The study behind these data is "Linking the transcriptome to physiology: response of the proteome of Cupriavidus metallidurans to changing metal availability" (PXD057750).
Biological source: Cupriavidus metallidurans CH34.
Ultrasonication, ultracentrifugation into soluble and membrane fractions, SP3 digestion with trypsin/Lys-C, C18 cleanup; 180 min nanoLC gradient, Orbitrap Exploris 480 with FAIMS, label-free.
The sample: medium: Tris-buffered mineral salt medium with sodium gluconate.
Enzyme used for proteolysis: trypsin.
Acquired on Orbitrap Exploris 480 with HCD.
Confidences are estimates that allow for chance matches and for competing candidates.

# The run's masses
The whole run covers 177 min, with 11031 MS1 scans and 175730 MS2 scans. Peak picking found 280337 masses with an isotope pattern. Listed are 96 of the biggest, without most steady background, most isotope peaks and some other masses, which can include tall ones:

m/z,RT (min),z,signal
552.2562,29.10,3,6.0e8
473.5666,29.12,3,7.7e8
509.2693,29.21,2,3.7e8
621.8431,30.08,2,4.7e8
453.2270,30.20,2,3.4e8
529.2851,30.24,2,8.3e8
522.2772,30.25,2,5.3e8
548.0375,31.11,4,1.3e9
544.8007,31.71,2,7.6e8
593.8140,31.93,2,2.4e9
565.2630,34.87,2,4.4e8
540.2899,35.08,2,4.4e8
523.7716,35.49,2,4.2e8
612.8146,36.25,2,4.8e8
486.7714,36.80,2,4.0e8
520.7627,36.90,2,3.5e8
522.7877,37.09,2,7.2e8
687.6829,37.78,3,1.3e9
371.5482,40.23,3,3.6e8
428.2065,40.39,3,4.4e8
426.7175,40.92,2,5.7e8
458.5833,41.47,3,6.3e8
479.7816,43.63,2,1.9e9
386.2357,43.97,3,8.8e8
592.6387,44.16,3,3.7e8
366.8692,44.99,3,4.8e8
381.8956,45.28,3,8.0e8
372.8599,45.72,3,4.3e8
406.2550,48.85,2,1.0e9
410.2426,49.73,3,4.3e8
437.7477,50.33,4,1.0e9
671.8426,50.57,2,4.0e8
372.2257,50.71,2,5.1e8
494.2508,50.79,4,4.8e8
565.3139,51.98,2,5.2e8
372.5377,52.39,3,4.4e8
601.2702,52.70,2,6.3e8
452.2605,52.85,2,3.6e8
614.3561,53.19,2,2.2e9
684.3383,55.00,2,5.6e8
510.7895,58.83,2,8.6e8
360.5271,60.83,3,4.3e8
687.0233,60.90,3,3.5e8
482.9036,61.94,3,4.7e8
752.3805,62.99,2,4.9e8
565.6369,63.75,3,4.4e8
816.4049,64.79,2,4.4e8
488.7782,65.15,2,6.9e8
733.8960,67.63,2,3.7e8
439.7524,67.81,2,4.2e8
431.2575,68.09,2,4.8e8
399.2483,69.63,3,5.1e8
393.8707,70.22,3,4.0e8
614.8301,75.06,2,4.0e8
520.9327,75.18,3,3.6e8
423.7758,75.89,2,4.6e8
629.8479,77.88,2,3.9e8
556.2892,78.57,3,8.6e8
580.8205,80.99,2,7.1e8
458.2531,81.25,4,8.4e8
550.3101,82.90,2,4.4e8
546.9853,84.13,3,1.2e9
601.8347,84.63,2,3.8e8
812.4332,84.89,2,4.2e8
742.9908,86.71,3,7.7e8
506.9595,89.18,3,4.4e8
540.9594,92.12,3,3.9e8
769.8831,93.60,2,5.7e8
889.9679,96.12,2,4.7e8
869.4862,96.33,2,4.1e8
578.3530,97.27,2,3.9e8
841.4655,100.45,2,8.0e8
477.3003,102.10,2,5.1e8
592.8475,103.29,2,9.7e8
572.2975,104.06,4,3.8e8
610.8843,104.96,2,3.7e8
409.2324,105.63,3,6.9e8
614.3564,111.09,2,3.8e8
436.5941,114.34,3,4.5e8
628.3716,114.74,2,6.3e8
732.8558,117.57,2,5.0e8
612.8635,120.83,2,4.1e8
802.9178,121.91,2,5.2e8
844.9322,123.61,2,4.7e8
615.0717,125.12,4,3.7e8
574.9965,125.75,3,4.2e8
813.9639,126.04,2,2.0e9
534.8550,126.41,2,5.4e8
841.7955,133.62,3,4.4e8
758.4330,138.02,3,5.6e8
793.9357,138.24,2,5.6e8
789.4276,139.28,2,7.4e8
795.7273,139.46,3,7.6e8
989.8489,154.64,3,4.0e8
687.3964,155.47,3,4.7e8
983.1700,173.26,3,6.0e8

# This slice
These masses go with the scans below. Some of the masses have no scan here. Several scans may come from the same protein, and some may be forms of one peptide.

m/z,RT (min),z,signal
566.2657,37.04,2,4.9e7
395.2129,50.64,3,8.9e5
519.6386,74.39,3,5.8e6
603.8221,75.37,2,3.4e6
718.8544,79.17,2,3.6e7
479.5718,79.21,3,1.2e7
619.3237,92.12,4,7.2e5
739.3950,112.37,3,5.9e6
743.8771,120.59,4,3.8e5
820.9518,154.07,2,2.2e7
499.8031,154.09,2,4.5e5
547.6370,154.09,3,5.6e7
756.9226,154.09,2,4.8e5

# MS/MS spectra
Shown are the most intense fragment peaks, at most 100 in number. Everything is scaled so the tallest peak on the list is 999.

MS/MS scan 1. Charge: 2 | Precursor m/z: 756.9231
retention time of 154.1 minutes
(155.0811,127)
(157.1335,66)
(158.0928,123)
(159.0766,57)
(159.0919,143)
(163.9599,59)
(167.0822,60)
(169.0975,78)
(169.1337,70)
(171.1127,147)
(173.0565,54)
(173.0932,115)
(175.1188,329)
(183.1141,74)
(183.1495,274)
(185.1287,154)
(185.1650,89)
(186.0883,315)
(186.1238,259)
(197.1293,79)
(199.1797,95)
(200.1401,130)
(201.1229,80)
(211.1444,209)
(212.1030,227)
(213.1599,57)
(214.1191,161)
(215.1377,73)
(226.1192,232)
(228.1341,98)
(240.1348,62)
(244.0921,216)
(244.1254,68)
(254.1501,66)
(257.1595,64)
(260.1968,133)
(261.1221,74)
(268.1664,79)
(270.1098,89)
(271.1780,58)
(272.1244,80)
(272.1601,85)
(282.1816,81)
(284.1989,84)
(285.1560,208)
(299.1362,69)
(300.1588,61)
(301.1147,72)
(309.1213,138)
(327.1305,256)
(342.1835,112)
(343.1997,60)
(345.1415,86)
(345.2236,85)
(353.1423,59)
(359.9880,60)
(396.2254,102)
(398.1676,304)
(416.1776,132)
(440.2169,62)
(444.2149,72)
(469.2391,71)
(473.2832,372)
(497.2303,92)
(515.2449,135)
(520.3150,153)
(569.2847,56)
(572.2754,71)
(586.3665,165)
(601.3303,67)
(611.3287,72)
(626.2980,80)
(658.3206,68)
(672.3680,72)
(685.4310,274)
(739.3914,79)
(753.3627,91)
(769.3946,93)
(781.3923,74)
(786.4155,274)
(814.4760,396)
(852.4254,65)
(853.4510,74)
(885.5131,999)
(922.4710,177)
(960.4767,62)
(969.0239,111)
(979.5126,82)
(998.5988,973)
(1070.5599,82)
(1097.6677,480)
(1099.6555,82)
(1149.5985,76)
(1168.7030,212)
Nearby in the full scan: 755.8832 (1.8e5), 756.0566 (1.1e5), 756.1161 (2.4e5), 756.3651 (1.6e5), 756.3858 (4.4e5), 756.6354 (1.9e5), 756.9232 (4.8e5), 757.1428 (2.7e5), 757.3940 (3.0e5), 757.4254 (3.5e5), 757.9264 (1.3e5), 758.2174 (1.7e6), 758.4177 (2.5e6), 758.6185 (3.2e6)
Annotated peaks: y9 = 885.51, y10 = 998.60, y11 = 1097.67, y8 = 814.48, y5 = 473.28, y1 = 175.12, b5-H2O = 398.17, y7 = 685.43, b4-H2O = 327.13, b3 = 244.09, y12 = 1168.70, y6 = 586.37, internal LA = 185.13, internal AV = 171.11, b6 = 515.24, b5 = 416.18, internal AT-H2O = 155.08, y1-NH3 = 158.09, internal AT = 173.09, b6-H2O = 497.23, internal VL-CO = 185.17, b4 = 345.14, y3 = 345.22, internal TAV = 272.16, internal AVL = 284.20, internal LA-CO = 157.13, internal TAV-H2O = 254.15, y2-NH3 = 257.16, internal ATAV = 343.20, internal VL = 213.16, b2 = 173.06
Suggested sequence: GDATAVLAEVLGAAVR
Probability: 99%
Source protein: Response regulaotr, CheY family belongs to the phcBSRQ operon that regulates phcA (phcQ, Q1LJ54)

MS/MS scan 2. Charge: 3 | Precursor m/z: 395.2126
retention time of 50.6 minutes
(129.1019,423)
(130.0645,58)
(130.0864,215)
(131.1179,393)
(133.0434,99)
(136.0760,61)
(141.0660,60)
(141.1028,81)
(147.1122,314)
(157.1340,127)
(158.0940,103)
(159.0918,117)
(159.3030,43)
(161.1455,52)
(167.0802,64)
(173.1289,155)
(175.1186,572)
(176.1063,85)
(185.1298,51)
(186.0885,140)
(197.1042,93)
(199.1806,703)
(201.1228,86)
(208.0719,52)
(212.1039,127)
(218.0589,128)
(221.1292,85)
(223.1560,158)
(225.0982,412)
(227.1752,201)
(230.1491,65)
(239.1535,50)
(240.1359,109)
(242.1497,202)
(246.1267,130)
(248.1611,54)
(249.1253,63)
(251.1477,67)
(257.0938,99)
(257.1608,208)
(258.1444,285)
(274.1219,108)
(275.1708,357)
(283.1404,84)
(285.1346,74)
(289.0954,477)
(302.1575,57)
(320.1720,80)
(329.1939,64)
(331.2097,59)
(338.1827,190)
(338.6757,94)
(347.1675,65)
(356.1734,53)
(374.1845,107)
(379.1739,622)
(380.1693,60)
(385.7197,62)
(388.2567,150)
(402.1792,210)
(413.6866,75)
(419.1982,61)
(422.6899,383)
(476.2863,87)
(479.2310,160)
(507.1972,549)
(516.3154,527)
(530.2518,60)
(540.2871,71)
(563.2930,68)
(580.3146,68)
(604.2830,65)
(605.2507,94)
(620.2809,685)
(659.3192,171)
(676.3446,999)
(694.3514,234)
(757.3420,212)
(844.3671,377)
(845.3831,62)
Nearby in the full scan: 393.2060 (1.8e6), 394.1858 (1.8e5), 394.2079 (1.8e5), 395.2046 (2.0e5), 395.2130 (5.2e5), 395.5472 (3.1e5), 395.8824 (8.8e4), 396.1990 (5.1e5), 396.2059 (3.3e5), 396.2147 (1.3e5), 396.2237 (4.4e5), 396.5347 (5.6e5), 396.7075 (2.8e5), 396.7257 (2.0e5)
Annotated peaks: a2 = 199.18, y5 = 620.28, y6²⁺ = 379.17, y1 = 175.12, y4 = 507.20, y7²⁺ = 422.69, y7 = 844.37, y6 = 757.34, b2 = 227.18, internal ISH = 338.18, y8²⁺ = 479.23, y1-NH3 = 158.09, imm(C(cam)) = 133.04, internal ISH-H2O = 320.17, y7-H2O²⁺ = 413.69, y3 = 347.17
Suggested sequence: LLISHLC(cam)GDR
Probability: 99%
Source protein: Transcriptional regulator, LysR-family (Rmet_2126, Q1LLH1)

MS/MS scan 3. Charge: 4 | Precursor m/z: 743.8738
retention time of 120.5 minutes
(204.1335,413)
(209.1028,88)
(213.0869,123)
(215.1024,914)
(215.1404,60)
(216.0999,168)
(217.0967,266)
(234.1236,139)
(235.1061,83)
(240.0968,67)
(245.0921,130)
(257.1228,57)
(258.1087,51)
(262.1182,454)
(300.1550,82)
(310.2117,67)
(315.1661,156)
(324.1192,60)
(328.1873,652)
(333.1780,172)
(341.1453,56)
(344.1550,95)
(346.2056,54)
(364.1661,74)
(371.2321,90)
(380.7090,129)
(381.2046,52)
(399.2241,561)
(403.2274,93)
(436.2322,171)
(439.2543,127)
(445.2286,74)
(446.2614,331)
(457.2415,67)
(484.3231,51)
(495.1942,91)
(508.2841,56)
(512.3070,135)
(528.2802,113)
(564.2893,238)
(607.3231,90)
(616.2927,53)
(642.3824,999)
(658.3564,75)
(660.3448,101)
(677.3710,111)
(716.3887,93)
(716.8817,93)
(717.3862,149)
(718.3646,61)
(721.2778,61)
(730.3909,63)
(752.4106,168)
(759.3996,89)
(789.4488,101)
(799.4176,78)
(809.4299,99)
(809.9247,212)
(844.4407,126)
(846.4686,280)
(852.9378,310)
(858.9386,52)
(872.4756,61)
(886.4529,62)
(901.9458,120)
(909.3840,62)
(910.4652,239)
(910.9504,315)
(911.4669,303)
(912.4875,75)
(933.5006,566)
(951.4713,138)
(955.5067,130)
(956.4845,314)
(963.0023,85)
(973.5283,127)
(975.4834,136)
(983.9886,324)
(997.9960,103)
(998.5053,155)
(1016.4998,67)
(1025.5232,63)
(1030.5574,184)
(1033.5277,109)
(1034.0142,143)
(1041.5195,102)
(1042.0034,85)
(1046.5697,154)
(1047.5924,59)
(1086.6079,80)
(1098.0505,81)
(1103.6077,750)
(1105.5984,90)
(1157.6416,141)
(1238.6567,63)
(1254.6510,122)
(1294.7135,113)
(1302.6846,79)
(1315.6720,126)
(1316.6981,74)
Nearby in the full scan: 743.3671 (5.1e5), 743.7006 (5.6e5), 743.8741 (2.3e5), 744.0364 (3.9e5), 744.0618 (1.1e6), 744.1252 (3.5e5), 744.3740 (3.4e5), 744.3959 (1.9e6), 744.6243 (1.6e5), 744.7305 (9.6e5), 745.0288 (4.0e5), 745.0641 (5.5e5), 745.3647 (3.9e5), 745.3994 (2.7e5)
Annotated peaks: b6 = 564.29, b5 = 436.23, y17²⁺ isotope = 998.51, y10 = 1157.64, y8-H2O = 955.51, b8-H2O²⁺ = 380.71, y8 = 973.53, y11 = 1294.71, b7 = 677.37, y18²⁺ = 1033.53, y17²⁺ = 998.00, b7-NH3 = 660.34, y3 = 403.23, y12²⁺ = 716.39, y6 = 759.40, b2 = 209.10, b20-H2O²⁺ = 1042.00, y19²⁺ = 1098.05, y9 = 1086.61, b9-H2O²⁺ = 445.23, y7 = 872.48, b8-NH3²⁺ = 381.20
Suggested sequence: HAAGVQLTEAGQAC(cam)FHHALTILQDVER
Probability: 90%
Source protein: Transcriptional regulator, LysR-family (Rmet_2126, Q1LLH1)

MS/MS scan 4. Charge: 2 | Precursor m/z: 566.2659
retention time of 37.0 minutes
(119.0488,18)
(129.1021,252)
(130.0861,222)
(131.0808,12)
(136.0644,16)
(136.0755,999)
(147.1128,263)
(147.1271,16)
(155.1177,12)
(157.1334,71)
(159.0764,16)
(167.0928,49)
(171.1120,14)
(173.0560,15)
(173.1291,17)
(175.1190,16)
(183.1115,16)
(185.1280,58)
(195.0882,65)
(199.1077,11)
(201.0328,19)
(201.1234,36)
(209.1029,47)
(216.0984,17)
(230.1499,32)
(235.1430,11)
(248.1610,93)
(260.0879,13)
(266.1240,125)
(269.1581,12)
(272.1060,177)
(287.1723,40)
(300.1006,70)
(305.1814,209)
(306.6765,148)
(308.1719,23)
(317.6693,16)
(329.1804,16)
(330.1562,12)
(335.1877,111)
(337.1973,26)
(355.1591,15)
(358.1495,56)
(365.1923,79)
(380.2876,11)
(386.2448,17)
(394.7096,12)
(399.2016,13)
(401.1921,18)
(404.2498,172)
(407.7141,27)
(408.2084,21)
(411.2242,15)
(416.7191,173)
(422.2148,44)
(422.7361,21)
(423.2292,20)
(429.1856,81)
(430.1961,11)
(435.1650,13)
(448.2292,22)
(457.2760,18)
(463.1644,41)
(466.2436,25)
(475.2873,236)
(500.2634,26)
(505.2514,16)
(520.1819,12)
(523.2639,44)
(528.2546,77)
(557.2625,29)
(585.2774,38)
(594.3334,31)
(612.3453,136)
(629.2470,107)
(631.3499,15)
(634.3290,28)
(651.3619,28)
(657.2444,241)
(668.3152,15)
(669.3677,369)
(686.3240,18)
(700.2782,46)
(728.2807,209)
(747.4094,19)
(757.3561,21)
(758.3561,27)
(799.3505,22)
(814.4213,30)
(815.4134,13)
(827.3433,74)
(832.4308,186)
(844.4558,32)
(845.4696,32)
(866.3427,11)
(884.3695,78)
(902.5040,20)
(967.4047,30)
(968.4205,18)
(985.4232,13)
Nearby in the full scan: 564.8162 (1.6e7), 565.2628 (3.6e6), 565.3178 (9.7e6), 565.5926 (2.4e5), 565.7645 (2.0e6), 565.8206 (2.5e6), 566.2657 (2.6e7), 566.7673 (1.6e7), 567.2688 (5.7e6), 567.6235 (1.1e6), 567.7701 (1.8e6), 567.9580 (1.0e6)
Annotated peaks: imm(Y) = 136.08, y7 = 669.37, y1 = 147.11, y1-H2O = 129.10, b6 = 657.24, y5 = 475.29, y1-NH3 = 130.09, b7 = 728.28, y3 = 305.18, y8 = 832.43, a3 = 272.11, y8²⁺ = 416.72, y4 = 404.25, y6²⁺ = 306.68, y6 = 612.35, internal GHA = 266.12, y7²⁺ = 335.19, a6 = 629.25, y2 = 248.16, internal YGHA = 429.19, internal GHAV = 365.19, b9 = 884.37, b8 = 827.34, b3 = 300.10, internal GH = 195.09, internal YGH = 358.15, internal GH-CO = 167.09, internal HA = 209.10, b4 = 463.16, y3-H2O = 287.17, y2-H2O = 230.15, y6-H2O = 594.33, b10-H2O = 967.40, y8-H2O = 814.42, precursor-H2O²⁺ = 557.26, y7-H2O = 651.36, y8-H2O²⁺ = 407.71, internal HAV = 308.17, a8 = 799.35, y8-NH3²⁺ = 408.21, b2 = 201.03, y5-H2O = 457.28, internal GT = 159.08, internal AVGT = 329.18, internal AV = 171.11, b10 = 985.42, internal GT-CO = 131.08, b5 = 520.18
Suggested sequence: C(pyrocam)GVYGHAVGTK
Probability: 75%
Source protein: Response regulaotr, CheY family belongs to the phcBSRQ operon that regulates phcA (phcQ, Q1LJ54), if the peptide is right

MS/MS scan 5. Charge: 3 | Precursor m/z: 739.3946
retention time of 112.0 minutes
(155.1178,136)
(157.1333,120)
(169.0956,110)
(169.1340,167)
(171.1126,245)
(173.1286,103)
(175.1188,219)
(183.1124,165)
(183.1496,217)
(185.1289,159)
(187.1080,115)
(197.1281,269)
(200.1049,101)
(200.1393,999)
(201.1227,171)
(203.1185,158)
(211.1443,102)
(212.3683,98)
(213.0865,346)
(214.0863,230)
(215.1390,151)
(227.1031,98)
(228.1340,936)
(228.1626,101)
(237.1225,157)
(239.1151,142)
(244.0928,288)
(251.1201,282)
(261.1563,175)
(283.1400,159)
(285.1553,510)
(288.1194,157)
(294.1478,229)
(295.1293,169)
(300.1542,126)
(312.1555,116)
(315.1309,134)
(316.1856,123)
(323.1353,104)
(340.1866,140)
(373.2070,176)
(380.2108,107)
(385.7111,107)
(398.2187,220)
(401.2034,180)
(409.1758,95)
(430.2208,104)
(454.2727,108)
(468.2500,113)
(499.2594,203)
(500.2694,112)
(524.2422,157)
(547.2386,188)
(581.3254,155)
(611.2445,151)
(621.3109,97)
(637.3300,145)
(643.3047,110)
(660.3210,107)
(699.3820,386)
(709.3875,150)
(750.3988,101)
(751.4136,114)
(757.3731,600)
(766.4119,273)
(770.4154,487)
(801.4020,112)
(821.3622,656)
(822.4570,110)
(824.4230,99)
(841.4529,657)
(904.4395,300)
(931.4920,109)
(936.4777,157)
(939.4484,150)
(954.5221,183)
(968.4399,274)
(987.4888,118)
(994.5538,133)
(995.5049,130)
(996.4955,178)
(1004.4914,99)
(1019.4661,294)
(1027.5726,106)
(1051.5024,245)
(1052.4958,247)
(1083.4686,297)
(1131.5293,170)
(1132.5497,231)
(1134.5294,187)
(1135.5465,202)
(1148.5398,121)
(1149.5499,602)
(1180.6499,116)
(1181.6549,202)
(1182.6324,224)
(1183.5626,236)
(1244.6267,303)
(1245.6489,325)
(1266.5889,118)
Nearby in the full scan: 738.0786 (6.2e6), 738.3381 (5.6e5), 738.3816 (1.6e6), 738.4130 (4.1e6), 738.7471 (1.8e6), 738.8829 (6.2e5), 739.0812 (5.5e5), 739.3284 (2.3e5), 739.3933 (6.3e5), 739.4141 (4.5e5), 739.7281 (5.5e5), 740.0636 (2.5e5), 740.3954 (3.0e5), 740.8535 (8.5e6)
Annotated peaks: -
Suggested sequence: not identified

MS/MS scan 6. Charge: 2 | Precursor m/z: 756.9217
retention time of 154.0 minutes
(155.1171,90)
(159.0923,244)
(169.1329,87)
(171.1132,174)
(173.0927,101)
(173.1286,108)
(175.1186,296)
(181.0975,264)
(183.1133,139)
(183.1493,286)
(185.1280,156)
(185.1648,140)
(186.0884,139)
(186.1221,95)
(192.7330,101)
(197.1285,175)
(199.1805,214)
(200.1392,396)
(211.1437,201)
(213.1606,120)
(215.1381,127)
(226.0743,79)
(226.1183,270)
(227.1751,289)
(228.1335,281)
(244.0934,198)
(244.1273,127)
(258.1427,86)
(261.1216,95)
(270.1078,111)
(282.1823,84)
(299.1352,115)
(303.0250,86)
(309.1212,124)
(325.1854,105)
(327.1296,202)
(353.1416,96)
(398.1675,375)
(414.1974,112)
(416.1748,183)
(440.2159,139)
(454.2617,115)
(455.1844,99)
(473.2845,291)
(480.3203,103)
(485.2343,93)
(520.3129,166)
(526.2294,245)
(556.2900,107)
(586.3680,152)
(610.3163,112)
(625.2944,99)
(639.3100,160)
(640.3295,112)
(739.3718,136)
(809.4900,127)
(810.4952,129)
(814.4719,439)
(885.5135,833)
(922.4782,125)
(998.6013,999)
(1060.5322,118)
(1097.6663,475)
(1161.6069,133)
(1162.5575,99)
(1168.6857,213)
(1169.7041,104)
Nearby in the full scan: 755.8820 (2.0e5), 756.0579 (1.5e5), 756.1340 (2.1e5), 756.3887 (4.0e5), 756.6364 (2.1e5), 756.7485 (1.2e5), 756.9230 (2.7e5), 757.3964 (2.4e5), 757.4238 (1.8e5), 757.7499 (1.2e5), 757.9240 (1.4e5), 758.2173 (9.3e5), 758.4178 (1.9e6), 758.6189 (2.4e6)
Same precursor as scan 1 and at about the same time. Shared peaks include that scan's y1, y5, y6, y8, y9, y10, y11 and y12.
Annotated peaks: y10 = 998.60, y9 = 885.51, y11 = 1097.67, y8 = 814.47, b5-H2O = 398.17, y1 = 175.12, y5 = 473.28, internal ATA-H2O = 226.12, y12 = 1168.69, b4-H2O = 327.13, b3 = 244.09, b5 = 416.17, y6 = 586.37, internal ATA = 244.13, b7-H2O = 610.32
Suggested sequence: GDATAVLAEVLGAAVR
Probability: 99%
Source protein: Response regulaotr, CheY family belongs to the phcBSRQ operon that regulates phcA (phcQ, Q1LJ54)

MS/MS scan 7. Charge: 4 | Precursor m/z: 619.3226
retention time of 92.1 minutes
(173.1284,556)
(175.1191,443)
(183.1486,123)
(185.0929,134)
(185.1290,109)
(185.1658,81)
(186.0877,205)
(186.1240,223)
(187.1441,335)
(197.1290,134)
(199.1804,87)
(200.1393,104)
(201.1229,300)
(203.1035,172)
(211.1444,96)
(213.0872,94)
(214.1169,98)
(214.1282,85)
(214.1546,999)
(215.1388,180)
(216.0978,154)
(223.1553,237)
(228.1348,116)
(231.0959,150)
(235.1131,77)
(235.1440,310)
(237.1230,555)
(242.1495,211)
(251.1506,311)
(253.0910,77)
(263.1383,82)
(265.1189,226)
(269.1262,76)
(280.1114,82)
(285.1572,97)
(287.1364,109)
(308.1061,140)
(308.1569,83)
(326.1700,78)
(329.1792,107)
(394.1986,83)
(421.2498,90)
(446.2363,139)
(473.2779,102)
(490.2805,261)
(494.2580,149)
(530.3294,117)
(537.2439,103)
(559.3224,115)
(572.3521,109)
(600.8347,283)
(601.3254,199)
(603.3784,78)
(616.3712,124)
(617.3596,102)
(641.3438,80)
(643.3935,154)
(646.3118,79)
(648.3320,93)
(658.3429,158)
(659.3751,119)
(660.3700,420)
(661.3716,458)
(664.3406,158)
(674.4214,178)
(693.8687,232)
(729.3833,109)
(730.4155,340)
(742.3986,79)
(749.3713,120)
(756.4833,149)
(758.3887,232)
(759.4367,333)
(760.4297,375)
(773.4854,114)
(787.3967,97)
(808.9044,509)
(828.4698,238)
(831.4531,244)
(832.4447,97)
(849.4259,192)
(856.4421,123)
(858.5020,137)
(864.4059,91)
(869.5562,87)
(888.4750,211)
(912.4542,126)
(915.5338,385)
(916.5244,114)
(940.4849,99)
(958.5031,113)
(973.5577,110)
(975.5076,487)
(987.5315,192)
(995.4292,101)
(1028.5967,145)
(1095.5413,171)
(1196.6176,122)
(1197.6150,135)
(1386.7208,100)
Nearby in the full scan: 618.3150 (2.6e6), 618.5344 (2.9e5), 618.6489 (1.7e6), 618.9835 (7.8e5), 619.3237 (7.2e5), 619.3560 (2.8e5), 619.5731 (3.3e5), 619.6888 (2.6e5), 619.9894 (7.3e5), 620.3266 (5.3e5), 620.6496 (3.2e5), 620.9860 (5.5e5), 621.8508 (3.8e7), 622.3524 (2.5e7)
Annotated peaks: -
Suggested sequence: not identified

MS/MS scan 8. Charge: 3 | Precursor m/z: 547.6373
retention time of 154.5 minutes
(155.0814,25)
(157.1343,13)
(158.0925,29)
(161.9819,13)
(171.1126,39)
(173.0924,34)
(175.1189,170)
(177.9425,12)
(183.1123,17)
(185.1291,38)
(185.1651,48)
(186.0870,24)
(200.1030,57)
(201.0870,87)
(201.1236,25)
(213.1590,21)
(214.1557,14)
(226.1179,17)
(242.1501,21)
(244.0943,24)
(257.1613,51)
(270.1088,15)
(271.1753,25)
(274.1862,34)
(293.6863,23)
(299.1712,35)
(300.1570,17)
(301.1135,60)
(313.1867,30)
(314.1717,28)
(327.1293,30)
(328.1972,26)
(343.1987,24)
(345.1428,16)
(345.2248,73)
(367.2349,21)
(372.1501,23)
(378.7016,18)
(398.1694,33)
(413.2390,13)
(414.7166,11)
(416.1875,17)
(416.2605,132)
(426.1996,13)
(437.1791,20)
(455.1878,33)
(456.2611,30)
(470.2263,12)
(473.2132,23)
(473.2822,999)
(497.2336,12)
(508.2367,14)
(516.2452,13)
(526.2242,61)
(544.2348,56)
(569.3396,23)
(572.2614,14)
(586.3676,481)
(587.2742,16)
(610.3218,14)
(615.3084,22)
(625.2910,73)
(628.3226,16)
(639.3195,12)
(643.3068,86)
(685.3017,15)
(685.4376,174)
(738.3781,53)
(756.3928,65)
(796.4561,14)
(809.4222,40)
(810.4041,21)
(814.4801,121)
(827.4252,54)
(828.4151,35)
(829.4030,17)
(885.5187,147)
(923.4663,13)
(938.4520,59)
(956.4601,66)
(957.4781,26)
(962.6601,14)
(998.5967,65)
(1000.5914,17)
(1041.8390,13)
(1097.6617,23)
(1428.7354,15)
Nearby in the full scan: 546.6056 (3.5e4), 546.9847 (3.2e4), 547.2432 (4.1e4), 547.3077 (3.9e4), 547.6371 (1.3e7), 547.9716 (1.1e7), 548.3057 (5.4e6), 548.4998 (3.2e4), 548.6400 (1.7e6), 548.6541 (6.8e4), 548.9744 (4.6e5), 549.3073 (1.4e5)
Against scan 1, this peptide measures about 128.06 Da heavier. The two peak together, so the shorter may have broken off the longer in the ion source. The peaks in common include scan 1's y3, y5, y6, y7, y8, y9, y10 and y11. Shifted by that mass: that scan's b2 to 301.11 (b4 here), b3 to 372.15 (b5 here), b5 to 544.23 (b7 here), b6 to 643.31 (b8 here).
Annotated peaks: y5 = 473.28, y6 = 586.37, y7 = 685.44, y1 = 175.12, y9 = 885.52, y4 = 416.26, y8 = 814.48, internal AE = 201.09, b8 = 643.31, b8-H2O = 625.29, y3 = 345.22, b11 = 956.46, b9 = 756.39, y10 = 998.60, b7-H2O = 526.22, b4 = 301.11, b11-H2O = 938.45, internal GAA = 200.10, b7 = 544.23, b10 = 827.43, b9-H2O = 738.38, y2-NH3 = 257.16, internal VL-CO = 185.17, b10-H2O = 809.42, internal AV = 171.11, internal LA = 185.13, internal GAAV = 299.17, internal AT = 173.09, y2 = 274.19, b6-H2O = 455.19, internal LGAA = 313.19, y5-NH3 = 456.26, a3 = 158.09, internal LAE = 314.17, y3-NH3 = 328.20, internal AT-H2O = 155.08, internal AGD = 244.09, b3 = 186.09, internal ATAV = 343.20, b5 = 372.15, y6²⁺ = 293.69, y11 = 1097.66, y6-NH3 = 569.34, a8 = 615.31, internal LGA = 242.15, internal VL = 213.16, internal AEV = 300.16, internal GDAT = 345.14, y8-H2O = 796.46, internal VLAE = 413.24, internal LA-CO = 157.13
Suggested sequence: GAGDATAVLAEVLGAAVR
Probability: 99%
Source protein: Response regulaotr, CheY family belongs to the phcBSRQ operon that regulates phcA (phcQ, Q1LJ54)

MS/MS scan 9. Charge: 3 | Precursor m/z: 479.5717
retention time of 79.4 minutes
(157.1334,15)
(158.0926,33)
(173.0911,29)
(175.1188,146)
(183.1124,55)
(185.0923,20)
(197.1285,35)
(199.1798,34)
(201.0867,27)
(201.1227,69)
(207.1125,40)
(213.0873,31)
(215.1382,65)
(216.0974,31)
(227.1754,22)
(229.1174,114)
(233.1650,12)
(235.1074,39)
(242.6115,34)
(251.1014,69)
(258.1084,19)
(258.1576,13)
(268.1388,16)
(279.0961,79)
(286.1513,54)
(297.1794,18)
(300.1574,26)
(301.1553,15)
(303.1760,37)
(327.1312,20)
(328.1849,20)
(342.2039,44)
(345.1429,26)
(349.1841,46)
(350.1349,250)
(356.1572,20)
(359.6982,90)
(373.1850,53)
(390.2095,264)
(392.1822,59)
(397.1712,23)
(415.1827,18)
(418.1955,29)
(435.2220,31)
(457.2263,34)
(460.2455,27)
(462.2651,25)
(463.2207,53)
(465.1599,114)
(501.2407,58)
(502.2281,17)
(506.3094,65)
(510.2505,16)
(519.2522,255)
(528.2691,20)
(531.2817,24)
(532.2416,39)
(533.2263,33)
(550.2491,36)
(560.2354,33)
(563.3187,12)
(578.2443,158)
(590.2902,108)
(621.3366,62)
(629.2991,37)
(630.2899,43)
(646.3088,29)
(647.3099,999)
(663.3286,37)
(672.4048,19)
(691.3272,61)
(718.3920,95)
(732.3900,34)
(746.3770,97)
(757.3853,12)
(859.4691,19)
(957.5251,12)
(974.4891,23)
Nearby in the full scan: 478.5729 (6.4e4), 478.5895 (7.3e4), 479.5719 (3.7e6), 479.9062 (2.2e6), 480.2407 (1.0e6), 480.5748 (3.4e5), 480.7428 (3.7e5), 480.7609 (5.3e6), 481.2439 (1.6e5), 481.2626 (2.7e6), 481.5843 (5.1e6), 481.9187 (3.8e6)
Annotated peaks: y6 = 647.31, y3 = 390.21, y4 = 519.25, internal DYA = 350.13, b5 = 578.24, y1 = 175.12, internal DYAD = 465.16, b2 = 229.12, y5 = 590.29, y7 = 746.38, internal DY = 279.10, internal DY-CO = 251.10, a2 = 201.12, b6 = 691.33, b3 = 392.18, y4-H2O = 501.24, y2-NH3 = 286.15, b4 = 463.22, y3-NH3 = 373.19, y6-NH3 = 630.29, internal YA-CO = 207.11, internal YA = 235.11, y6-H2O = 629.30, y2 = 303.18, a5 = 550.25, b5-H2O = 560.24, y1-NH3 = 158.09, internal SQ = 216.10, a4 = 435.22, internal AE-CO = 173.09, internal AE = 201.09, internal ADL = 300.16, internal ESQ = 345.14, y9 = 974.49, internal ESQ-H2O = 327.13, internal DLV = 328.18, internal GAE = 258.11, y8 = 859.47, y4-NH3 = 502.23
Suggested sequence: LDYADLVGAESQR
Probability: 99%
Source protein: Response regulaotr, CheY family belongs to the phcBSRQ operon that regulates phcA (phcQ, Q1LJ54)

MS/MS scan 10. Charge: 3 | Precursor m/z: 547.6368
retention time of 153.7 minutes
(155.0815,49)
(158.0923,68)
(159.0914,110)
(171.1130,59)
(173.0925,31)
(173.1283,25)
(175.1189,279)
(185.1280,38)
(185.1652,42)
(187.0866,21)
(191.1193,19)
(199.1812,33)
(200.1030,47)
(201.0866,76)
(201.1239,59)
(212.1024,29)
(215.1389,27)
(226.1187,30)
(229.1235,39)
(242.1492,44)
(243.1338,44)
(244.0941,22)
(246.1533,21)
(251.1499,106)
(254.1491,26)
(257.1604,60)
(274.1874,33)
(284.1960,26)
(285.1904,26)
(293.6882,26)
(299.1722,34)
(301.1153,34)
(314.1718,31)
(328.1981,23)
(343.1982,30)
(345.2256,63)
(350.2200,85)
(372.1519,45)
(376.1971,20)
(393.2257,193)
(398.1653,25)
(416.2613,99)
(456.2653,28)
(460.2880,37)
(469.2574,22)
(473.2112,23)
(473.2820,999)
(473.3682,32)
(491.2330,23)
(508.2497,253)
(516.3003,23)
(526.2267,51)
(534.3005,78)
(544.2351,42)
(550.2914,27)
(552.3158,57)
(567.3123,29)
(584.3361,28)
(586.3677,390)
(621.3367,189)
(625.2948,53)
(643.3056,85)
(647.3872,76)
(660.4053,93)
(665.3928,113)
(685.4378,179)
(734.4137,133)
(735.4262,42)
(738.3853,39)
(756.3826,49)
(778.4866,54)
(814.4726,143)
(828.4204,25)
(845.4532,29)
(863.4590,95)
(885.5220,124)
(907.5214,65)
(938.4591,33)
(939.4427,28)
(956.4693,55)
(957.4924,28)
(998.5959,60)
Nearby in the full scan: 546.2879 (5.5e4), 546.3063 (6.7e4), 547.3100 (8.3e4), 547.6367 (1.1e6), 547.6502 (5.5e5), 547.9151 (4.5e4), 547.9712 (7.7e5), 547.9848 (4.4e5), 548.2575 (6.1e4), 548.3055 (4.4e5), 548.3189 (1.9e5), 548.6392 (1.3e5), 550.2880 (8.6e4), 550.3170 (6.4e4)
The same precursor as scan 8. Recurring here: scan 8's y4, y5, y6, y6²⁺, y7, y8, y9 and y10.
Annotated peaks: y5 = 473.28, y6 = 586.37, y1 = 175.12, y7 = 685.44, y8 = 814.47, y9 = 885.52, y4 = 416.26, b8 = 643.31, internal AE = 201.09, a3 = 158.09, y3 = 345.23, y2-NH3 = 257.16, y10 = 998.60, internal AV = 171.11, b11 = 956.47, b8-H2O = 625.29, b7-H2O = 526.23, internal AT-H2O = 155.08, b9 = 756.38, internal GAA = 200.10, b5 = 372.15, internal LGA = 242.15, b7 = 544.24, b9-H2O = 738.39, internal LA = 185.13, b4 = 301.12, internal GAAV = 299.17, y2 = 274.19, b11-H2O = 938.46, internal LAE = 314.17, internal AT = 173.09, internal ATAV = 343.20, internal AVL = 284.20, y6²⁺ = 293.69, y3-NH3 = 328.20, internal AGD = 244.09
Suggested sequence: GAGDATAVLAEVLGAAVR
Probability: 99%
Source protein: Response regulaotr, CheY family belongs to the phcBSRQ operon that regulates phcA (phcQ, Q1LJ54)

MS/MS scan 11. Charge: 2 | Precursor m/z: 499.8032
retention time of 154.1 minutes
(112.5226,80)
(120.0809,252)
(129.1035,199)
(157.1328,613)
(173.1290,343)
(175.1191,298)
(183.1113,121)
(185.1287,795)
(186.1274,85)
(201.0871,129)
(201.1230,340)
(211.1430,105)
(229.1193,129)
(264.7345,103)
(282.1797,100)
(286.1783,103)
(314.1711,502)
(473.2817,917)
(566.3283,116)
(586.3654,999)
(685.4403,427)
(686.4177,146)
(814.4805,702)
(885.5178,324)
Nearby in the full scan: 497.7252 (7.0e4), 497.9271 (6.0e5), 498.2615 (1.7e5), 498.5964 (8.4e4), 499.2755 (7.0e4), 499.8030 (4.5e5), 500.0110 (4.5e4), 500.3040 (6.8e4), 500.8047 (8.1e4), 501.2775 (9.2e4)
Relative to scan 6, the neutral mass is about 514.24 Da lighter. The two peak together, so the shorter may have broken off the longer in the ion source. Shared peaks include scan 6's y1, y5, y6, y8 and y9.
Annotated peaks: y6 = 586.37, y5 = 473.28, b2 = 185.13, y8 = 814.48, a2 = 157.13, b3 = 314.17, y7 = 685.44, internal EV-CO = 201.12, y9 = 885.52, y1 = 175.12, internal AE = 201.09, internal EV = 229.12, a3 = 286.18
Suggested sequence: LAEVLGAAVR
Probability: 99%
Source protein: Response regulaotr, CheY family belongs to the phcBSRQ operon that regulates phcA (phcQ, Q1LJ54)

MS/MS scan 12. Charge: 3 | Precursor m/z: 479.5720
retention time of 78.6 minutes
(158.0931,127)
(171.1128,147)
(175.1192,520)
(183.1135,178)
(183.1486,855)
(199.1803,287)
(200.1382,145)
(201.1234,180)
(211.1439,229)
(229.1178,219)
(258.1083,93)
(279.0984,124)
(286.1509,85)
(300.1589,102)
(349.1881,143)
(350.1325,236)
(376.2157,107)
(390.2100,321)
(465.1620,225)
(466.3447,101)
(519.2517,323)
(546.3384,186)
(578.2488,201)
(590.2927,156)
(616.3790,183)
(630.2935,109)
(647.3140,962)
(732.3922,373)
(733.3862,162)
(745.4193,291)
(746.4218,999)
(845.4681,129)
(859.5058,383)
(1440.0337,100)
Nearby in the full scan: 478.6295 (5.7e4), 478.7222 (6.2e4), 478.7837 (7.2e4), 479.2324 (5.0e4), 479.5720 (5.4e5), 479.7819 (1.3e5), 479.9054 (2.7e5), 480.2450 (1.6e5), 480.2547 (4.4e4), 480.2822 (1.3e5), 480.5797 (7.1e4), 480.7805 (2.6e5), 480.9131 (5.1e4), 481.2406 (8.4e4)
Same precursor as scan 9. Recurring here: scan 9's b2, b5, y1, y3, y4, y5 and y6.
Annotated peaks: y6 = 647.31, y1 = 175.12, y4 = 519.25, y3 = 390.21, internal DYA = 350.13, internal DYAD = 465.16, b2 = 229.12, b5 = 578.25, a2 = 201.12, y5 = 590.29, y1-NH3 = 158.09, y6-NH3 = 630.29, internal GAE = 258.11, y2-NH3 = 286.15
Suggested sequence: LDYADLVGAESQR
Probability: 99%
Source protein: Response regulaotr, CheY family belongs to the phcBSRQ operon that regulates phcA (phcQ, Q1LJ54)

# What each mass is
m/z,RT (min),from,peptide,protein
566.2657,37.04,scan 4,C(pyrocam)GVYGHAVGTK (uncertain),"phcQ, if the peptide is right"
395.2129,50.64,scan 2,LLISHLC(cam)GDR,"Transcriptional regulator, LysR-family (Q1LLH1)"
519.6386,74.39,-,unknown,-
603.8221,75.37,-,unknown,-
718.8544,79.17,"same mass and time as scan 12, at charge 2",LDYADLVGAESQR,phcQ
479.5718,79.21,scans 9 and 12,LDYADLVGAESQR,phcQ
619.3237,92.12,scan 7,unknown,-
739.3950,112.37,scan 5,unknown,-
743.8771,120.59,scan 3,HAAGVQLTEAGQAC(cam)FHHALTILQDVER,"Transcriptional regulator, LysR-family (Q1LLH1)"
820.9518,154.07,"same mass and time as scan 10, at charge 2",GAGDATAVLAEVLGAAVR,phcQ
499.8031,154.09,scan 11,LAEVLGAAVR,phcQ
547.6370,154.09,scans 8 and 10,GAGDATAVLAEVLGAAVR,phcQ
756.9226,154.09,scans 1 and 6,GDATAVLAEVLGAAVR,phcQ

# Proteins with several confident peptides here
- Scans 1, 6, 8, 9, 10, 11 and 12: 4 peptides of Response regulaotr, CheY family belongs to the phcBSRQ operon that regulates phcA (phcQ, Q1LJ54). These scans cover residues 198-210 and 233-250 of its 332 residues. Scan 4 may belong here too.
- Scans 2 and 3: 2 peptides of Transcriptional regulator, LysR-family (Rmet_2126, Q1LLH1). These scans cover residues 56-82 and 289-298 of its 301 residues.